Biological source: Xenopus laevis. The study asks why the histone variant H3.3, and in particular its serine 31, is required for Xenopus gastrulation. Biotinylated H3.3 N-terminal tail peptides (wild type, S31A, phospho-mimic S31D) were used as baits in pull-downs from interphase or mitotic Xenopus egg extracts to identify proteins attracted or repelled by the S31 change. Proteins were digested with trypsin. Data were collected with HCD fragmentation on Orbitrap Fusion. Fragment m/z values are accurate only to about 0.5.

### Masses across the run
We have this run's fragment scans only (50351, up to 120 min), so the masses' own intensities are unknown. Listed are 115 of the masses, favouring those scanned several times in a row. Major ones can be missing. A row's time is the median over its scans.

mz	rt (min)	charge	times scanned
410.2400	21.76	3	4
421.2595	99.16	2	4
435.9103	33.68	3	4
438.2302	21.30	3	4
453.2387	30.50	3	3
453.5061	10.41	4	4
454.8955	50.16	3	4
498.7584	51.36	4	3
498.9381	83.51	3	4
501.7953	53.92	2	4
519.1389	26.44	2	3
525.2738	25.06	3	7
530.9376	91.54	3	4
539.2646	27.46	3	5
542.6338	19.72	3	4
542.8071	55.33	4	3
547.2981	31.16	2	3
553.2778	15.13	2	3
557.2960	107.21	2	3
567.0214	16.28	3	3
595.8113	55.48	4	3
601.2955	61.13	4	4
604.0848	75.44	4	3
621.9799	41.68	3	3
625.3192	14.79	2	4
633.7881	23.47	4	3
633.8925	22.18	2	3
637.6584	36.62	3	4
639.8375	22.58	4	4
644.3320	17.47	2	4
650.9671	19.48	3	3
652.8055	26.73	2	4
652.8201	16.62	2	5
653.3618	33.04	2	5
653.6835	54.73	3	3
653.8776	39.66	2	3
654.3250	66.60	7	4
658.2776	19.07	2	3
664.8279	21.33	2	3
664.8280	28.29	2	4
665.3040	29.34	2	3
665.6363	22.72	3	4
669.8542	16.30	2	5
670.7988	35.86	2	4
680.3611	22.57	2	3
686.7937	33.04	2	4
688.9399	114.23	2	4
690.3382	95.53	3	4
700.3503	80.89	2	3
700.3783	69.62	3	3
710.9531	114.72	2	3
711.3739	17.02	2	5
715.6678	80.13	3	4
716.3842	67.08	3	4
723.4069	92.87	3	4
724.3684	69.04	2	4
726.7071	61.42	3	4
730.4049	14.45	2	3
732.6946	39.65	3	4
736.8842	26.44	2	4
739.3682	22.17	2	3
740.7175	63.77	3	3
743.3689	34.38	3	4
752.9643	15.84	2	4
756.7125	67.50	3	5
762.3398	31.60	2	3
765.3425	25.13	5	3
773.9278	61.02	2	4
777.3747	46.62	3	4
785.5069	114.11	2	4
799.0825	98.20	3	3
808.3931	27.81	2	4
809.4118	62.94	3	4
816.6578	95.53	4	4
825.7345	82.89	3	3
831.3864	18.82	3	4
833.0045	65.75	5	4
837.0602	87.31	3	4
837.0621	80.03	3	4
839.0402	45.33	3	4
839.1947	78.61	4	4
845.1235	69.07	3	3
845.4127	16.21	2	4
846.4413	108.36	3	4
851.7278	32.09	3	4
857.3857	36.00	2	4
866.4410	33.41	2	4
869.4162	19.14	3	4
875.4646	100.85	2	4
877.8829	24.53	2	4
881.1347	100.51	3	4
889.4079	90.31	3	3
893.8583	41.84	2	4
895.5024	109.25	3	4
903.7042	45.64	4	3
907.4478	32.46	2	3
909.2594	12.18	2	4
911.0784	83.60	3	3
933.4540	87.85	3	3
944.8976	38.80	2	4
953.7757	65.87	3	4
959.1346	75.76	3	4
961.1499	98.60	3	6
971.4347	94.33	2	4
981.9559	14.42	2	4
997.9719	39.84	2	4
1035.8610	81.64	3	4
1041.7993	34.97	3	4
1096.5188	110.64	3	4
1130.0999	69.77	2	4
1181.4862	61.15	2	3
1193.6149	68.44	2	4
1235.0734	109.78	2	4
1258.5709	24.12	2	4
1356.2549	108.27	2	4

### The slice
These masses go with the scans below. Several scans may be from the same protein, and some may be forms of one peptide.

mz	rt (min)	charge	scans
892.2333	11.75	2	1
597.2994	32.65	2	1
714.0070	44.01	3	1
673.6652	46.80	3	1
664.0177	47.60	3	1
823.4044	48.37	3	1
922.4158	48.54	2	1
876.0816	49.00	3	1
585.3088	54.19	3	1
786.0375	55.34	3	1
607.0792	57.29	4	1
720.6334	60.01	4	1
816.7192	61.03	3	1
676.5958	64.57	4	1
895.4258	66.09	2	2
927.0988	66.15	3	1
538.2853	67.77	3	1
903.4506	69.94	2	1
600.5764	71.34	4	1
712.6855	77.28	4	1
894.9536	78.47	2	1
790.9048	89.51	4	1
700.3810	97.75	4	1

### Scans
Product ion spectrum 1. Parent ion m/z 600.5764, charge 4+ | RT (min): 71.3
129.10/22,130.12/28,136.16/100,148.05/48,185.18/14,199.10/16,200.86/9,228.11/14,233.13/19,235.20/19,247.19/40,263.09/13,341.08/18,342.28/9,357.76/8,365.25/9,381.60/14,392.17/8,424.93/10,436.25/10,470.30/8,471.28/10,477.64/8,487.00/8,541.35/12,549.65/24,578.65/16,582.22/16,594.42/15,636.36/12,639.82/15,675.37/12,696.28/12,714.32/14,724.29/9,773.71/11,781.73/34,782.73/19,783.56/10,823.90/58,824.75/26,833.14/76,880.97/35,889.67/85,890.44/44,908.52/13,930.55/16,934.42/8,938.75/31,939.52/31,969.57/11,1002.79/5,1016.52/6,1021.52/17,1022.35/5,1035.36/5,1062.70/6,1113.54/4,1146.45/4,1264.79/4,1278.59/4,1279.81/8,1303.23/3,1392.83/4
Assigned peaks:
ion	m/z
y1+ +E	148.05
y2+ +V	247.19
b2+ +KV	228.11
b3+ +H	365.25
b4++ +V	233.13
b9+	934.42
b10+ +K	1062.70
b11++ +T	582.22
b12+ +D	1278.59
b12++	639.82
b13++ +I	696.28
b16++ +GDT	833.14
b17++ +L	889.67
b18++ +V	938.75
y1-H2O+	130.12
b16-H2O++	823.90
a4+	436.25
b17-H2O++ or b17-NH3++	880.97
immonium Y	136.16
Peptide: KVHVADNGLKTDIGDTLVYIVE (prob. 99%)
Protein: Leucine--tRNA ligase, cytoplasmic (lars1.L, Q6AX83)

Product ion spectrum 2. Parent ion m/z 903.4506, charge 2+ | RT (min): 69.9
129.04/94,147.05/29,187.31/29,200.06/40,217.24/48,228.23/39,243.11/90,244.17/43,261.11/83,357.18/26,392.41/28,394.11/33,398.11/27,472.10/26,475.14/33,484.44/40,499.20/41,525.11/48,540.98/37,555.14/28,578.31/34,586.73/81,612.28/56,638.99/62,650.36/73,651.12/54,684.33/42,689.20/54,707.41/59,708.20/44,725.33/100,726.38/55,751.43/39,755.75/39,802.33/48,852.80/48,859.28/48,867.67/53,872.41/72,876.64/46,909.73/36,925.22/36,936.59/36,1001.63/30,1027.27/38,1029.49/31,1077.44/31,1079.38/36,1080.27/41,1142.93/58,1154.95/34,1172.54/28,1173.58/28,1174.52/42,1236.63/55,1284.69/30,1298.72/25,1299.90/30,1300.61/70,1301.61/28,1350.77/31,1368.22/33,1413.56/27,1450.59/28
Assigned peaks:
ion	m/z
y2+ +EI	261.11
y9+	1080.27
b4+	499.20
b5+ +I	612.28
b6+ +I	725.33
b7+ +M[Oxidation]	872.41
b10+ +GNE	1172.54
b11+ +Q	1300.61
b12+ +L	1413.56
a1+	129.04
a2+	228.23
b6-H2O+ or b12++	707.41
b6+ 13C	726.38
b11+ 13C	1301.61
Peptide: RVNEIIM[Oxidation]GNEQLMEI picked at isotope +1 (prob. 99%)
Protein: Translation initiation factor eIF2B subunit gamma (eif2b3.L, A0A8J1MVN3)

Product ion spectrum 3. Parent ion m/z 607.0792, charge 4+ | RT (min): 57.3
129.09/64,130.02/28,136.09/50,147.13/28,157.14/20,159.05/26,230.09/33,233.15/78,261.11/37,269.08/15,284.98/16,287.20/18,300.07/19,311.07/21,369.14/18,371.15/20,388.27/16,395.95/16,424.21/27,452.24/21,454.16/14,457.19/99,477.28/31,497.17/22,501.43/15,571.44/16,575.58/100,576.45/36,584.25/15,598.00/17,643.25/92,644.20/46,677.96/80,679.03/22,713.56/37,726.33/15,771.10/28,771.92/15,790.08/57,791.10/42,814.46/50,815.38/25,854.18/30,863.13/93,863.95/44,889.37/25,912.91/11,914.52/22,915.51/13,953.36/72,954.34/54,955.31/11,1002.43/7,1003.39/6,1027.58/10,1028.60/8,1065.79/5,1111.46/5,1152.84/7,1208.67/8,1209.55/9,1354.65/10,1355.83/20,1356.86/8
Assigned peaks:
ion	m/z
y1+ +K	147.13
y3+ +LK	388.27
y8+	914.52
y9+ +I	1027.58
y12+ +PDD	1354.65
y12++	677.96
y13++ +A	713.56
y14++ +D	771.10
y15++ +S	814.46
y16++ +P	863.13
y17++ +V	912.91
y23+++	790.08
b2+ +GT	159.05
y1-H2O+	129.09
y16-H2O++	854.18
b6-H2O+	497.17
b7-H2O+	584.25
a4+	287.20
y8+ 13C	915.51
y9+ 13C	1028.60
Peptide: GTGVVTSVPSDAPDDIAALRDLKK (prob. 99%)
Protein: Leucine--tRNA ligase, cytoplasmic (lars1.L, Q6AX83)

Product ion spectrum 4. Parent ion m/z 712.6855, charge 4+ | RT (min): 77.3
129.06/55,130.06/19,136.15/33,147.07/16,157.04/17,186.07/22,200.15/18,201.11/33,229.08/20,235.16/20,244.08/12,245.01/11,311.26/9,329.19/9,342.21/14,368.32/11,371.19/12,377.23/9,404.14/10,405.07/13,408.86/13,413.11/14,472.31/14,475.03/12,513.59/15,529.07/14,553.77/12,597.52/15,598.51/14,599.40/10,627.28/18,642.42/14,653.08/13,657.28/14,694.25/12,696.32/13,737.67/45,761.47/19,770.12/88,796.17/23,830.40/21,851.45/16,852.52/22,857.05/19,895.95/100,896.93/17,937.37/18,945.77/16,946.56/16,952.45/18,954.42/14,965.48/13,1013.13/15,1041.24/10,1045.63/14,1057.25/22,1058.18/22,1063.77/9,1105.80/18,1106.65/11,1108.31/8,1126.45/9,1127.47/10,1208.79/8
Assigned peaks:
ion	m/z
y7+	770.12
y8+ +S	857.05
y15++	796.17
y17++ +PT	895.95
y20++ +PLL	1057.25
y21++ +P	1105.80
y21+++	737.67
y23-H2O++	1208.79
b10-NH3+	1041.24
Peptide: DILAKPPPLLPTPGRTPLLSLGKPSLR (prob. 99%)
Protein: Nuclear receptor coactivator 5 isoform X1 (XB5885308.L, A0A8J0V0Y1)

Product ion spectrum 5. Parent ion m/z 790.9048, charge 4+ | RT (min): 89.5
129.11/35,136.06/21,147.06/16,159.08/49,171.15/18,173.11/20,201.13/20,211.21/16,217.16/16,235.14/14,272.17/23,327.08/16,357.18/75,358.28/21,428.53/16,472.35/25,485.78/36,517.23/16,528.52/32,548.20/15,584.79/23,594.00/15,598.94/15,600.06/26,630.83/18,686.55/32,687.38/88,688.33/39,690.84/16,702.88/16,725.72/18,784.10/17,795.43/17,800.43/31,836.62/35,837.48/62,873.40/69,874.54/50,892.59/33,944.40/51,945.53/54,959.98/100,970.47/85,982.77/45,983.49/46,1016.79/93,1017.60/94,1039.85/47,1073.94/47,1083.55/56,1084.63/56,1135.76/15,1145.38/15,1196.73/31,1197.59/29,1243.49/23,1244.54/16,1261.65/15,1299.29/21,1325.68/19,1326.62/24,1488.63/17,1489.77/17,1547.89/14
Assigned peaks:
ion	m/z
y1+ +K	147.06
y3+ +PL	357.18
y4+ +D	472.35
y6+ +SQ	687.38
y7+ +W	873.40
y8+ +A	944.40
y11+ +DIA	1243.49
y12++ +K	686.55
y17++	983.49
y18++ +I	1039.85
y22++	1261.65
b2+ +LG	171.15
b9+	970.47
b9++	485.78
b10+ +L	1083.55
b11+ +I	1196.73
b11++	598.94
b12+ +E	1325.68
b13+ +Y	1488.63
b17++	959.98
b19++ +DI	1073.94
y1-H2O+	129.11
b21-H2O++	1135.76
y27+++ or b18++	1016.79
immonium Y	136.06
immonium W	159.08
y3+ 13C	358.28
y6+ 13C	688.33
b11+ 13C	1197.59
y11+ 13C	1244.54
b13+ 13C	1489.77
Peptide: LGNPTRSEDLIEYGPFKDIAAWSQDPLK (prob. 99%)
Protein: Dolichyl-diphosphooligosaccharide--protein glycosyltransferase subunit 1 (rpn1.L, Q7ZXV2)

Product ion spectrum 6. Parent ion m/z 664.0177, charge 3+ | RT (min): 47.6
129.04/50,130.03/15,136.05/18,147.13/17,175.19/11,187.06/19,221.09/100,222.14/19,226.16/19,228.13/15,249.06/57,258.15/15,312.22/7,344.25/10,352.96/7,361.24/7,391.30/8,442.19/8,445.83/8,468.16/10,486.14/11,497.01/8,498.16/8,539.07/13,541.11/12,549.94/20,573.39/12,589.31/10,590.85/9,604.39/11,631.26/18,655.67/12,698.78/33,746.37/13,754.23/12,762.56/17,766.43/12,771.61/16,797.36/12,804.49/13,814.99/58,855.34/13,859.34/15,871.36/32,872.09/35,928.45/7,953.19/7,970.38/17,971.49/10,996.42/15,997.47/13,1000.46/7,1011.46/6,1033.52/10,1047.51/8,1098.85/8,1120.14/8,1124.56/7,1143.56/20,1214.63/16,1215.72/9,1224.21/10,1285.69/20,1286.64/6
Assigned peaks:
ion	m/z
y1+ +K	147.13
y5+	631.26
y6+ +D	746.37
y7+ +I	859.34
y8+ +H	996.42
y9+ +F	1143.56
y10+ +A	1214.63
y11+ +A	1285.69
y13++ +QQ	771.61
y14++ +S	814.99
y15++ +I	871.36
b2+ +TF	249.06
y1-H2O+	129.04
y2-NH3+	258.15
y13-H2O++	762.56
a2+	221.09
y12-H2O++ or y12-NH3++	698.78
y10+ 13C	1215.72
y11+ 13C	1286.64
Peptide: TFISQQAAFHIDLNEKK (prob. 99%)
Protein: Leucine--tRNA ligase, cytoplasmic (lars1.L, Q6AX83)

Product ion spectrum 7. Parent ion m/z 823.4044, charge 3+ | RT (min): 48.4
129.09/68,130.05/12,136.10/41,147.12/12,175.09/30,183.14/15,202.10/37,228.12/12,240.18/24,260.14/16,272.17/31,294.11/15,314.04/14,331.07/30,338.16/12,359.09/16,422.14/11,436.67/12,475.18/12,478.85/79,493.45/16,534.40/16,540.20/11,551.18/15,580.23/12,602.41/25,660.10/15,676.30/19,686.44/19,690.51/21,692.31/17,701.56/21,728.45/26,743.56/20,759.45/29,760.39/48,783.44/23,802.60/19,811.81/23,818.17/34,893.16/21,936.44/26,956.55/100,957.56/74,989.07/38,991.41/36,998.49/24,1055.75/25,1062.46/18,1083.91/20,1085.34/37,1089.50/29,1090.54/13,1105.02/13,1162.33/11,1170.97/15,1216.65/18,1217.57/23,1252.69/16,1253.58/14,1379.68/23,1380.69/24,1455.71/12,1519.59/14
Assigned peaks:
ion	m/z
y1+ +R	175.09
y5+	602.41
y8+ +PEK	956.55
y8++	478.85
y10+ +ME	1216.65
y11+ +Y	1379.68
y11++	690.51
y18++	1055.75
y19++ +V	1105.02
y20++ +M	1170.97
b2+ +KM	260.14
b3+ +V	359.09
b10+	1089.50
b11+ +Y	1252.69
b12++ +M	692.31
b17-H2O++ or y17-H2O++	989.07
immonium Y	136.10
y8+ 13C	957.56
b10+ 13C	1090.54
b11+ 13C	1253.58
y11+ 13C	1380.69
Peptide: KMVDNGEAMIYMEPEKQVISR (prob. 99%)
Protein: Leucine--tRNA ligase, cytoplasmic (lars1.L, Q6AX83)

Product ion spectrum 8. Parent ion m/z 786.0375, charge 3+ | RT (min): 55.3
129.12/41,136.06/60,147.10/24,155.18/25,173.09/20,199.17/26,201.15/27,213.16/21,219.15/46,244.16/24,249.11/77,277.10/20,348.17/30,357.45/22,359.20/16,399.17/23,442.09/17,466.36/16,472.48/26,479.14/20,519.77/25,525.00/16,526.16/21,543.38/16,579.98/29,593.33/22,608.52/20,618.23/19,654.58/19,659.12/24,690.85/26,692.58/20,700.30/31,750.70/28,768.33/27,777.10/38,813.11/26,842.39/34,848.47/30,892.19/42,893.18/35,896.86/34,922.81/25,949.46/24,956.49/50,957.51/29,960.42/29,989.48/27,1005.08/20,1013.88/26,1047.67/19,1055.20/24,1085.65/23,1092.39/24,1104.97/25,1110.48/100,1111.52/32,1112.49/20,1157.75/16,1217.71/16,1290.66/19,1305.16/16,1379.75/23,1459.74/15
Relative to scan 7, this peptide measures about 112.10 Da lighter. Recurring here: that scan's y8+, y11+ and y11++.
Assigned peaks:
ion	m/z
y8+	956.49
y9+ +E	1085.65
y9++	543.38
y11+ +YM	1379.75
y11++	690.85
y2-H2O+	244.16
b2-H2O+	213.16
b4-H2O+	442.09
b9-NH3+	960.42
a6+	618.23
b7-NH3+ or b12++	700.30
y16++ or a9+	949.46
immonium Y	136.06
y8+ 13C	957.51
Peptide: MVDNGEAM[Oxidation]IYMEPEKQVISR (prob. 65%); alternatively M[Oxidation]VDNGEAMIYMEPEKQVISR (prob. 20%); alternatively MVDNGEAMIYM[Oxidation]EPEKQVISR (prob. 5%)
The site of the modification is ambiguous.
Protein: Leucine--tRNA ligase, cytoplasmic (lars1.L, Q6AX83)

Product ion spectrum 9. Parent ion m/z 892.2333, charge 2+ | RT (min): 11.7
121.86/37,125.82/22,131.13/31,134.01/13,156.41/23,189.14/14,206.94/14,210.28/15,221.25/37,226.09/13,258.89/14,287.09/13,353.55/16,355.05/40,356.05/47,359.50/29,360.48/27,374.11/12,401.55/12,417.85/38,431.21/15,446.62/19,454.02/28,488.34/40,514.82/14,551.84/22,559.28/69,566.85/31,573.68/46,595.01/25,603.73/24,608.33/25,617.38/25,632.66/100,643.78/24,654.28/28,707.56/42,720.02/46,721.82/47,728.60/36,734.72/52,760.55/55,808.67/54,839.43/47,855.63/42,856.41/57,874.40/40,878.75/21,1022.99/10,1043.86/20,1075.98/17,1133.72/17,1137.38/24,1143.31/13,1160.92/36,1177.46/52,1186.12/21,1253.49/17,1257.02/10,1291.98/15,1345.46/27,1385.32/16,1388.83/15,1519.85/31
Assigned peaks: no ion series assigned
Peptide: none found

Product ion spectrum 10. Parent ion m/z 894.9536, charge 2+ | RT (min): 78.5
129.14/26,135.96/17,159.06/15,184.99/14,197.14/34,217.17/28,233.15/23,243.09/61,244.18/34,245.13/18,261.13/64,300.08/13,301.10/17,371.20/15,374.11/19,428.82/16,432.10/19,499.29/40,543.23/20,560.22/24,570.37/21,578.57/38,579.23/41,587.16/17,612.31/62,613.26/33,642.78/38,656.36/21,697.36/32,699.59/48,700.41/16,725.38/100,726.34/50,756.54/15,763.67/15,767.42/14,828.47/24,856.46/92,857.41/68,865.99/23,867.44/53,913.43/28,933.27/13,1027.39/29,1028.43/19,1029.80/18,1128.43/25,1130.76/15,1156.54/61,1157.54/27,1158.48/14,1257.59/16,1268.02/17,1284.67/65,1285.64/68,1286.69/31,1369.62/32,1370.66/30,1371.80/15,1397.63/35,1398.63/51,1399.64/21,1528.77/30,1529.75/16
Assigned peaks:
ion	m/z
y2+ +EI	261.13
y8+	933.27
b4+	499.29
b5+ +I	612.31
b6+ +I	725.38
b7+ +M	856.46
b7++	428.82
b8+ +G	913.43
b9+ +N	1027.39
b10+ +E	1156.54
b11+ +Q	1284.67
b11++	642.78
b12+ +L	1397.63
b12++	699.59
b13+ +M	1528.77
y2-H2O+	243.09
y3-H2O+	374.11
a1+	129.14
a7+	828.47
b5+ 13C	613.26
b6+ 13C	726.34
b9+ 13C	1028.43
b10+ 13C	1157.54
b13+ 13C	1529.75
Peptide: RVNEIIMGNEQLMEI (prob. 99%)
Protein: Translation initiation factor eIF2B subunit gamma (eif2b3.L, A0A8J1MVN3)

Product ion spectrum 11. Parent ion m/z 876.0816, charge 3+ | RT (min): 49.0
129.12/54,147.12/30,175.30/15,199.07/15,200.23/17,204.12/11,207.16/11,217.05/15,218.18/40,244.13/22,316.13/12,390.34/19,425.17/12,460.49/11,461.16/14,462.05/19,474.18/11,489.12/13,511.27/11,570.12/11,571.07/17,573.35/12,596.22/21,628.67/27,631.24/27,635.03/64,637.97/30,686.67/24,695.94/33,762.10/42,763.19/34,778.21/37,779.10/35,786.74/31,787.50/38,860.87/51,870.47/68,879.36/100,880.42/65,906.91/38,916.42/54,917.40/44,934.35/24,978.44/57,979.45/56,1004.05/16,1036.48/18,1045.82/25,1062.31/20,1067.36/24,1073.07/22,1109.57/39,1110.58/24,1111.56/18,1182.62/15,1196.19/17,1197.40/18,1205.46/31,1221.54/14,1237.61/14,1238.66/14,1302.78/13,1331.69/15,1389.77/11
Assigned peaks:
ion	m/z
y1+ +K	147.12
y2+ +A	218.18
y5+ +AGD	461.16
y8+ +TCI	778.21
y9+ +T	879.36
y10+ +V	978.44
y11+ +M	1109.57
y12+ +Q	1237.61
b2+ +ES	217.05
b8+	916.42
b11++ +KDD	637.97
y1-H2O+	129.12
y3-NH3+	316.13
b2-H2O+	199.07
b22-H2O++	1196.19
y22++ or b22++	1205.46
y9+ 13C	880.42
y11+ 13C	1110.58
y12+ 13C	1238.66
Peptide: ESTITREVKDDDQMVTTCIAGDAK (prob. 99%)
Protein: MGC82636 protein (MGC82636, Q6GPT0)

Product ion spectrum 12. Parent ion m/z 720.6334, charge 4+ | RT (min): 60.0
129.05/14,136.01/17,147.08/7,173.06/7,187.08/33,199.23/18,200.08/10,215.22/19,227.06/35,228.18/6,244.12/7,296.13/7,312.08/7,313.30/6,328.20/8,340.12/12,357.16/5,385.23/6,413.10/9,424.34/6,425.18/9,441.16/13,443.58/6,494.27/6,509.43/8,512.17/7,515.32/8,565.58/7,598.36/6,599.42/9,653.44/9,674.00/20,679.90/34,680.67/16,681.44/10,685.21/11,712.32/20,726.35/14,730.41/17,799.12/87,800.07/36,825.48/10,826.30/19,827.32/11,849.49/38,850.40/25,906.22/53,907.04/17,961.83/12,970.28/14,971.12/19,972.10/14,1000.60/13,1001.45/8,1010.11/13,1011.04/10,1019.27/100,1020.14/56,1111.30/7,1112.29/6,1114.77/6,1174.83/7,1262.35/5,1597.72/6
Assigned peaks:
ion	m/z
y1+ +K	147.08
y8+	1000.60
y13++	799.12
y14++ +T	849.49
y15++ +I	906.22
y16++ +E	970.28
y17++ +P	1019.27
y17+++	679.90
b7+	730.41
y1-H2O+	129.05
y3-H2O+	385.23
y17-H2O++	1010.11
b3-NH3+	296.13
b4-H2O+	424.34
b4-NH3+	425.18
b5-NH3+	512.17
b6-H2O+	598.36
b7-H2O+	712.32
b8-H2O+	825.48
b8-NH3+	826.30
b8-NH3+ 13C	827.32
y8+ 13C	1001.45
Peptide: QALESSNLPEITPEEQLAEKLRQQK (prob. 99%)
Protein: Eukaryotic translation initiation factor 3 subunit J (eif3j, Q6INR1)

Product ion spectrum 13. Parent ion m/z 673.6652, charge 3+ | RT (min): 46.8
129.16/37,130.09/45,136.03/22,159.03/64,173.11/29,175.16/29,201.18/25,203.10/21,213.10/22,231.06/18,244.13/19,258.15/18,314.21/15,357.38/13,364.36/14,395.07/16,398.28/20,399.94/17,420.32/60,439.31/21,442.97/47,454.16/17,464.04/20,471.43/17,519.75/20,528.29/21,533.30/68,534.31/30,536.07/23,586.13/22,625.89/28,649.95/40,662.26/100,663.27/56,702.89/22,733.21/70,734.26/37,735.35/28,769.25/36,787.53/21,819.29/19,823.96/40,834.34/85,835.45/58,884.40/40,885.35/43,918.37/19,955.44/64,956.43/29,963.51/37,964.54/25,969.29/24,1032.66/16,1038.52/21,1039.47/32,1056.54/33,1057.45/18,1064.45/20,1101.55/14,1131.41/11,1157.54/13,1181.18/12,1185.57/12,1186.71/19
Assigned peaks:
ion	m/z
y1+ +R	175.16
y3+ +MN	420.32
y4+ +I	533.30
y5+ +E	662.26
y6+ +A	733.21
y7+ +T	834.34
y8+ +E	963.51
y9+ +T	1064.45
y11++ +DA	625.89
b3+ +LQR	398.28
b6+ +ELE	769.25
b7+ +D	884.40
b7++	442.97
b8+ +A	955.44
b9+ +T	1056.54
b10+ +E	1185.57
b9-H2O+	1038.52
b9-H2O++	519.75
y4+ 13C	534.31
y5+ 13C	663.27
y6+ 13C	734.26
y7+ 13C	835.45
b8+ 13C	956.43
y8+ 13C	964.54
b9+ 13C	1057.45
Peptide: LQRELEDATETAEIMNR (prob. 99%)
Protein: Myosin-9 (myh9.L, O93522)

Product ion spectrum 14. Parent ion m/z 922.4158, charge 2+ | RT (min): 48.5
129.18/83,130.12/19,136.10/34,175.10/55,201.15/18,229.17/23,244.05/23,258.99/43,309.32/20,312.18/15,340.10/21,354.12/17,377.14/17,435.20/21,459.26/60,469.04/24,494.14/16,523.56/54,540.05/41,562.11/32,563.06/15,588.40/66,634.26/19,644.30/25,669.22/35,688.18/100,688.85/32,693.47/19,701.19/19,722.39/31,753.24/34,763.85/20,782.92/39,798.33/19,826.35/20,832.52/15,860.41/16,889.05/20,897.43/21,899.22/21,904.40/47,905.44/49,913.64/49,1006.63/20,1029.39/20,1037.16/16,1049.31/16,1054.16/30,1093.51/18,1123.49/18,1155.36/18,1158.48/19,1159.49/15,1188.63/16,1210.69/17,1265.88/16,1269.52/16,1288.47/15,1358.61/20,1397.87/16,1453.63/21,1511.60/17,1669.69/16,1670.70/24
Assigned peaks:
ion	m/z
y1+ +R	175.10
y3+ +AM	377.14
y5+ +AN	562.11
y8++ +AQR	459.26
y9++ +E	523.56
y10++ +E	588.40
y12++ +AE	688.18
y13++ +E	753.24
b3+ +[Gln->pyro-Glu]-QVE	340.10
b4+ +E	469.04
b5+ +A	540.05
b6+ +E	669.22
b7+ +E	798.33
b15+	1669.69
y6-NH3+	701.19
y9-NH3+	1029.39
y10-NH3+	1158.48
a8+	899.22
prec-H2O++	913.64
y5+ 13C	563.06
y10-NH3+ 13C	1159.49
Peptide: [Gln->pyro-Glu]-QVEEAEEEAQRANAMR (prob. 99%)
Protein: Myosin-9 (myh9.L, O93522)

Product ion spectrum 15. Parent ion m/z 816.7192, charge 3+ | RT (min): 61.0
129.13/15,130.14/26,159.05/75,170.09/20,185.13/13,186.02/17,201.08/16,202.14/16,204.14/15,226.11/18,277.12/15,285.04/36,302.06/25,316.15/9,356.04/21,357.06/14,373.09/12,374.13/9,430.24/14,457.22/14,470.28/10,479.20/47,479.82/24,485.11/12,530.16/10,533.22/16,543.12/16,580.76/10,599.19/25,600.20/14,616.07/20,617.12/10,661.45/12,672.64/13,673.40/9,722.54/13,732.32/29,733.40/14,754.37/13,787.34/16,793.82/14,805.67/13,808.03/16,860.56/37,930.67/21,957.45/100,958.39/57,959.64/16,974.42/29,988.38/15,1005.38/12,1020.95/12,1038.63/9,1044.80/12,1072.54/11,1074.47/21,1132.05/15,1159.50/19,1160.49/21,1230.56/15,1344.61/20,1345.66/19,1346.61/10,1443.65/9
Assigned peaks:
ion	m/z
y2+ +GK	204.14
y5+ +NSK	533.22
y6+ +Q	661.45
y7+ +A	732.32
y9+ +PQ	957.45
y9++	479.20
y10+ +D	1072.54
y11+ +S	1159.50
y11++	580.76
y12+ +A	1230.56
y13+ +N	1344.61
y13++	672.64
y14+ +V	1443.65
y14++	722.54
y15++ +E	787.34
y16++ +F	860.56
y18++ +NL	974.42
y19++ +E	1038.63
y20++ +A	1074.47
b2+ +WD	302.06
b3+ +A	373.09
b8+	1005.38
y1-H2O+	129.13
b5-NH3+	599.19
b8-NH3+	988.38
y12++ or b5+	616.07
immonium W	159.05
y7+ 13C	733.40
y13+ 13C	1345.66
Peptide: WDAENLFEVNASDPQAQNSKGK (prob. 99%)
Protein: Leucine--tRNA ligase, cytoplasmic (lars1.L, Q6AX83)

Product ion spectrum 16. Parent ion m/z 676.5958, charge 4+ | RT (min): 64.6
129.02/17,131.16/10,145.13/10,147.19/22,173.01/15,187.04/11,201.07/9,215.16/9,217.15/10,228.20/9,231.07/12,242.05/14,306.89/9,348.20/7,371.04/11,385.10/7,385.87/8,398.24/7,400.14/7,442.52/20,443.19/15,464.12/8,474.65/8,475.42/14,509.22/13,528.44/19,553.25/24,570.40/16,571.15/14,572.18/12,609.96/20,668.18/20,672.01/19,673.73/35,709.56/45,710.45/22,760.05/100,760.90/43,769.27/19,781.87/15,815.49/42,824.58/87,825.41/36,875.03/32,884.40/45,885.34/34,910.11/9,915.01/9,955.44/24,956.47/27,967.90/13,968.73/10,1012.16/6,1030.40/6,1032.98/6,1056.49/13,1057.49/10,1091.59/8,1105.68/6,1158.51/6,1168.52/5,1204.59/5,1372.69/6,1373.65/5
Compared with scan 13, the neutral mass is about 684.38 Da heavier. Recurring here: scan 13's b3+, b6+, b7+, b7++, b8+ and b9+. Moved by the same mass, divided by the ion's charge: that scan's y11++ to 967.90 (y17++ here).
Assigned peaks:
ion	m/z
y1+ +K	147.19
y4+ +NTL	475.42
y11++	673.73
y12++ +A	709.56
y13++ +T	760.05
y14++ +E	824.58
y15++ +T	875.03
y17++ +DA	967.90
y18++ +E	1032.98
b2+ +LQ	242.05
b3+ +R	398.24
b6+ +ELE	769.27
b6++	385.10
b7+ +D	884.40
b7++	443.19
b8+ +A	955.44
b9+ +T	1056.49
b20+++	781.87
y1-H2O+	129.02
y8-NH3+	956.47
b4-H2O+	509.22
b10-NH3+	1168.52
b21+++ or y14-H2O++	815.49
prec-H2O++++	672.01
b9+ 13C	1057.49
Peptide: LQRELEDATETAEIMNREVNTLK (prob. 99%)
Protein: Myosin-9 (myh9.L, O93522)

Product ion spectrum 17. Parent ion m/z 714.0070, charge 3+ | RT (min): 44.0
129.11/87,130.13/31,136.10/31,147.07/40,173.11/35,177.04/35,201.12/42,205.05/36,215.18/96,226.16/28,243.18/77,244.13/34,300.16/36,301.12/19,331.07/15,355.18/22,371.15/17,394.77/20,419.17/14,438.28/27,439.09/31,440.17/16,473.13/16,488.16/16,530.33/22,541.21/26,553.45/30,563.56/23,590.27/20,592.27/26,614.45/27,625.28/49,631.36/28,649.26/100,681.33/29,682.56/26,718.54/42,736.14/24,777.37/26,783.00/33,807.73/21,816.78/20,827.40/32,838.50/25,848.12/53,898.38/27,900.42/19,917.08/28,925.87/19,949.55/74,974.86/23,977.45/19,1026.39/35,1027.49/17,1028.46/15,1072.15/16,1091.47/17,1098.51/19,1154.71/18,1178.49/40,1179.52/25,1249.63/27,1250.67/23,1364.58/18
Assigned peaks:
ion	m/z
y1+ +K	147.07
y3+ +YE	439.09
y5+ +PL	649.26
y6+ +K	777.37
y8+ +EA	977.45
y9+ +N	1091.47
y10+ +S	1178.49
y10++	590.27
y11+ +A	1249.63
y11++	625.28
y12+ +D	1364.58
y13++ +A	718.54
y14++ +E	783.00
y16+++ +FE	614.45
y17++ +G	949.55
b2+ +LE	243.18
b3+ +G	300.16
y1-H2O+	129.11
y5-H2O+	631.36
y15-H2O++	838.50
a2+	215.18
a4+	419.17
immonium Y	136.10
y10+ 13C	1179.52
y11+ 13C	1250.67
Peptide: LEGFEEADASNEAKPLYEK (prob. 99%)
Protein: a variant or close relative of Nuclear receptor coactivator 5 isoform X1 (XB5885308.L, A0A8J0V0Y1)

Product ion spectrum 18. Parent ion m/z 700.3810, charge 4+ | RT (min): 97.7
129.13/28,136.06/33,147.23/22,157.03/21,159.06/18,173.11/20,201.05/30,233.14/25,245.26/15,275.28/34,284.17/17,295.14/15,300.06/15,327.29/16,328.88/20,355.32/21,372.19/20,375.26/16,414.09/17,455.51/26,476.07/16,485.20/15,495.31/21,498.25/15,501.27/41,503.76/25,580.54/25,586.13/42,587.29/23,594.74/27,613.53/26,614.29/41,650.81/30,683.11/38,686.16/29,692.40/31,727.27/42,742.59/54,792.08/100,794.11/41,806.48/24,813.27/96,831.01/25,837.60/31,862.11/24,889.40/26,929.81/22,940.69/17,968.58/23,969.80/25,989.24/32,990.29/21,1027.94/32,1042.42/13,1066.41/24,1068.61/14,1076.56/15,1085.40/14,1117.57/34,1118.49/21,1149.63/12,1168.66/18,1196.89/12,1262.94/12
Assigned peaks:
ion	m/z
y1+ +K	147.23
y3+ +GA	275.28
y5+ +PE	501.27
y6+ +L	614.29
y7+ +I	727.27
y9+ +KI	968.58
y11+ +TV	1168.66
y14++ +DSL	742.59
y15++ +V	792.08
b8+	989.24
b9+ +Q	1117.57
b20++	1149.63
b22++ +PE	1262.94
y2-NH3+	201.05
a2+	233.14
a4+ or y9++	485.20
b8+ 13C	990.29
b9+ 13C	1118.49
Peptide: FIDHVFDDQVVDSLTVKIILPEGAK (prob. 90%)
Protein: Dolichyl-diphosphooligosaccharide--protein glycosyltransferase subunit 1 (rpn1.L, Q7ZXV2)

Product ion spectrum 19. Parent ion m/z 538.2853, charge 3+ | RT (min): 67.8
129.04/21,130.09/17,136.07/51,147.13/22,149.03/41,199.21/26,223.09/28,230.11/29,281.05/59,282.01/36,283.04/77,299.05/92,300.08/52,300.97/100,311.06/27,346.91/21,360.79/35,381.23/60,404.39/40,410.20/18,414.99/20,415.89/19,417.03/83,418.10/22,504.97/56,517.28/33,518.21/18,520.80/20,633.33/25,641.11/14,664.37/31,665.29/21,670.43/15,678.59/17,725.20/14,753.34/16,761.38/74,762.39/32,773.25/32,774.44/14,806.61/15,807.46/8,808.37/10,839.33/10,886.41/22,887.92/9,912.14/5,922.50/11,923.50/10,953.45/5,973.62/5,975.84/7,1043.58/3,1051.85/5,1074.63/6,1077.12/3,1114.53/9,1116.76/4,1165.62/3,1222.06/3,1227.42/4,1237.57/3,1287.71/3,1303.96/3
Assigned peaks:
ion	m/z
y1+ +K	147.13
y3+ +TR	404.39
y4+ +L	517.28
y5+ +F	664.37
y6+ +P	761.38
y6++	381.23
y9+ +VDV	1074.63
b2+ +YM[Oxidation]	311.06
b3+ +V	410.20
b6+ +EVD	753.34
y1-H2O+	129.04
a2+	283.04
immonium Y	136.07
y6+ 13C	762.39
Peptide: YM[Oxidation]VEVDVPFLTRK (prob. 99%)
Protein: MGC82636 protein (MGC82636, Q6GPT0)

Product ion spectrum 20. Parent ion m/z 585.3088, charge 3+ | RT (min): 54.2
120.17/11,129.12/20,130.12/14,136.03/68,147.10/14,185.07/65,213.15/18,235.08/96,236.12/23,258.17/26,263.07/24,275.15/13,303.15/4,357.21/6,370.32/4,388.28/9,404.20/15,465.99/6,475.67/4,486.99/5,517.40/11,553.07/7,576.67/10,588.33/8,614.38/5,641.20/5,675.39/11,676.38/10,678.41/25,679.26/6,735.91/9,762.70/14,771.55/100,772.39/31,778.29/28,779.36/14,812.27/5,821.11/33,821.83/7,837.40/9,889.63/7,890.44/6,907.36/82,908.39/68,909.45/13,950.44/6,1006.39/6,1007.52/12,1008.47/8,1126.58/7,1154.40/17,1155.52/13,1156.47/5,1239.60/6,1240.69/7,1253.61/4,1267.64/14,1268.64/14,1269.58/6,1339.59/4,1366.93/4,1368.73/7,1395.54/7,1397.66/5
Assigned peaks: no ion series assigned
Peptide: unidentified

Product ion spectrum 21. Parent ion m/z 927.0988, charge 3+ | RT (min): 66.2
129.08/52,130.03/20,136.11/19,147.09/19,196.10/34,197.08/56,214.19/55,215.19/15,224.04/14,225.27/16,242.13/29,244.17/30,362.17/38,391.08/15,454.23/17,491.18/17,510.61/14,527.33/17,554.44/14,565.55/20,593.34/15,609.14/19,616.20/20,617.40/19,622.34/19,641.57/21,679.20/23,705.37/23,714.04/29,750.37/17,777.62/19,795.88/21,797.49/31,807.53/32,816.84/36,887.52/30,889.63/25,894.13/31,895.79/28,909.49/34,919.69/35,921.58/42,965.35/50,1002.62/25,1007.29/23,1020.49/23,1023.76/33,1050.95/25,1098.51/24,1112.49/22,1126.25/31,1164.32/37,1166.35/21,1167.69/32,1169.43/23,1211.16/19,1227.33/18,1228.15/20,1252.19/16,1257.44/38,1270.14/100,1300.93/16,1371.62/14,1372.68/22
Assigned peaks:
ion	m/z
y1+ +K	147.09
y4+ +TGG	362.17
y5+ +E	491.18
y6+ +M	622.34
y7+ +G	679.20
y8+ +A	750.37
y9+ +G	807.53
y11+ +GT	965.35
y12+ +F	1112.49
y13+ +G	1169.43
y15+ +DS	1371.62
y17++ +LF	816.84
b2+ +QL	242.13
b4+ +PD	454.23
b19++	1050.95
y1-H2O+	129.08
y3-NH3+	244.17
b2-H2O+	224.04
a2+	214.19
Peptide: QLPDKWQHDLFDSGFGTGAGMETGGK (prob. 99%)
Protein: THO complex subunit 4-B (alyref-b, Q6GLW1)

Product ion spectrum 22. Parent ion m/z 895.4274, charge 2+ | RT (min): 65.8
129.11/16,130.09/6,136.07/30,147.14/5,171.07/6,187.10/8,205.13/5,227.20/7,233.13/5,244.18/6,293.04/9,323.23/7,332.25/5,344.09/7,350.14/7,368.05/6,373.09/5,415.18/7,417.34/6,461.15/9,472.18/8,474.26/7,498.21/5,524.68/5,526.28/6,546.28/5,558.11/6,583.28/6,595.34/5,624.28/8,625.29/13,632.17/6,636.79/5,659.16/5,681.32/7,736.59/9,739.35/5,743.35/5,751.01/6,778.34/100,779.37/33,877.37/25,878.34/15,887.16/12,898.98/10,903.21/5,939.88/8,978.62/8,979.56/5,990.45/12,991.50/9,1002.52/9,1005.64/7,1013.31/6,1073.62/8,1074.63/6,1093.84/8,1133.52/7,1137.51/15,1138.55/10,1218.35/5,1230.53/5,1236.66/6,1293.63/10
Assigned peaks:
ion	m/z
y1+ +K	147.14
y3+ +GQ	332.25
y4+ +E	461.15
y5+ +Y	624.28
y6+ +G	681.32
y7+ +P	778.34
y8+ +V	877.37
y9+ +I	990.45
y10+ +M[Oxidation]	1137.51
y11+ +V	1236.66
y12+ +G	1293.63
b2+ +GF	205.13
b3+ +Y	368.05
y1-H2O+	129.11
b2-H2O+	187.10
b3-H2O+	350.14
a5+	526.28
a6+	625.29
prec-NH3++	887.16
immonium Y	136.07
y7+ 13C	779.37
y8+ 13C	878.34
y9+ 13C	991.50
y10+ 13C	1138.55
Peptide: GFYEGVM[Oxidation]IVPGYEGQK (prob. 99%)
Protein: Leucine--tRNA ligase, cytoplasmic (lars1.L, Q6AX83)

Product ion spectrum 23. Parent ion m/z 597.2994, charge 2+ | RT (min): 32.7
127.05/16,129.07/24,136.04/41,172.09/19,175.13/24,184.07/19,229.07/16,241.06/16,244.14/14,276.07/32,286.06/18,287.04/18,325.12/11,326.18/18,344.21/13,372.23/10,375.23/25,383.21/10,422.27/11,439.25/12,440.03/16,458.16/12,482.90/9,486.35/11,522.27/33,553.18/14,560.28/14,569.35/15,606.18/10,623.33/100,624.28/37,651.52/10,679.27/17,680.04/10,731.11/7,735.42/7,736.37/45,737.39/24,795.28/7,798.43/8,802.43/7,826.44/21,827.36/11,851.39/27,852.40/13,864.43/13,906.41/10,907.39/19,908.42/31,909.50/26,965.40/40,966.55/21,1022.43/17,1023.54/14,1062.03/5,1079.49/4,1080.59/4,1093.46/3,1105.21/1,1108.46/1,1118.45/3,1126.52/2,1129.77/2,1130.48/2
Assigned peaks:
ion	m/z
y1+ +R	175.13
y2+ +T	276.07
y3+ +V	375.23
y4+ +F	522.27
y5+ +T	623.33
y6+ +I	736.37
y7+ +D	851.39
y8+ +G	908.42
y9+ +G	965.40
y10+ +G	1022.43
y11+ +G	1079.49
b3+ +GGG	172.09
b4+ +G	229.07
b5+ +G	286.06
b7+ +GD	458.16
y12-H2O+	1118.45
b6-H2O+	325.12
b7-H2O+	440.03
b8-H2O+	553.18
y5+ 13C	624.28
y6+ 13C	737.39
y7+ 13C	852.40
y9+ 13C	966.55
y10+ 13C	1023.54
Peptide: GGGGGGDITFVTR (prob. 99%)
Protein: Myosin-9 (myh9.L, O93522)

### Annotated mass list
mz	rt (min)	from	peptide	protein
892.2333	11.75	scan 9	unlabelled	-
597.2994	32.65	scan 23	GGGGGGDITFVTR	myh9.L
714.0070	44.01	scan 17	LEGFEEADASNEAKPLYEK	a variant or close relative of Nuclear receptor coactivator 5 isoform X1 (A0A8J0V0Y1)
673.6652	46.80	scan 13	LQRELEDATETAEIMNR	myh9.L
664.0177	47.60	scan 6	TFISQQAAFHIDLNEKK	lars1.L
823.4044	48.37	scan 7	KMVDNGEAMIYMEPEKQVISR	lars1.L
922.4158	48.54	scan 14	[Gln->pyro-Glu]-QVEEAEEEAQRANAMR	myh9.L
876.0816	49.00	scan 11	ESTITREVKDDDQMVTTCIAGDAK	MGC82636 protein (Q6GPT0)
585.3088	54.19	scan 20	unlabelled	-
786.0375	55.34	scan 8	MVDNGEAM[Oxidation]IYMEPEKQVISR (site uncertain)	lars1.L
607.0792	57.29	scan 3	GTGVVTSVPSDAPDDIAALRDLKK	lars1.L
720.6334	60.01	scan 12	QALESSNLPEITPEEQLAEKLRQQK	eif3j
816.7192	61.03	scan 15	WDAENLFEVNASDPQAQNSKGK	lars1.L
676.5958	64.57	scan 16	LQRELEDATETAEIMNREVNTLK	myh9.L
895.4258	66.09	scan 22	GFYEGVM[Oxidation]IVPGYEGQK	lars1.L
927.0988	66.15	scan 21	QLPDKWQHDLFDSGFGTGAGMETGGK	alyref-b
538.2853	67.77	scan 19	YM[Oxidation]VEVDVPFLTRK	MGC82636 protein (Q6GPT0)
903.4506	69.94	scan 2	RVNEIIM[Oxidation]GNEQLMEI picked at isotope +1	eif2b3.L
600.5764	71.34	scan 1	KVHVADNGLKTDIGDTLVYIVE	lars1.L
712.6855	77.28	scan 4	DILAKPPPLLPTPGRTPLLSLGKPSLR	Nuclear receptor coactivator 5 isoform X1 (A0A8J0V0Y1)
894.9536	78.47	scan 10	RVNEIIMGNEQLMEI	eif2b3.L
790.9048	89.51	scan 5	LGNPTRSEDLIEYGPFKDIAAWSQDPLK	rpn1.L
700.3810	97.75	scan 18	FIDHVFDDQVVDSLTVKIILPEGAK	rpn1.L

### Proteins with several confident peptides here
- Scans 1, 3, 6, 7, 8, 15 and 22: 7 peptides of Leucine--tRNA ligase, cytoplasmic (lars1.L, Q6AX83). These scans cover residues 24-45, 387-410, 473-488, 499-519 and 1141-1178 of its 1178 residues.
- Scans 4 and 17: 2 peptides of Nuclear receptor coactivator 5 isoform X1 (XB5885308.L, A0A8J0V0Y1) or of its close relatives.
- Scans 5 and 18: 2 peptides of Dolichyl-diphosphooligosaccharide--protein glycosyltransferase subunit 1 (rpn1.L, Q7ZXV2). These scans cover residues 176-203 and 343-367 of its 595 residues.
- Scans 11 and 19: 2 peptides of MGC82636 protein (MGC82636, Q6GPT0). These scans cover residues 21-33 and 103-126 of its 135 residues.
- Scans 13, 14, 16 and 23: 4 peptides of Myosin-9 (myh9.L, O93522). These scans cover residues 1878-1893, 1896-1918 and 1924-1936 of its 1964 residues.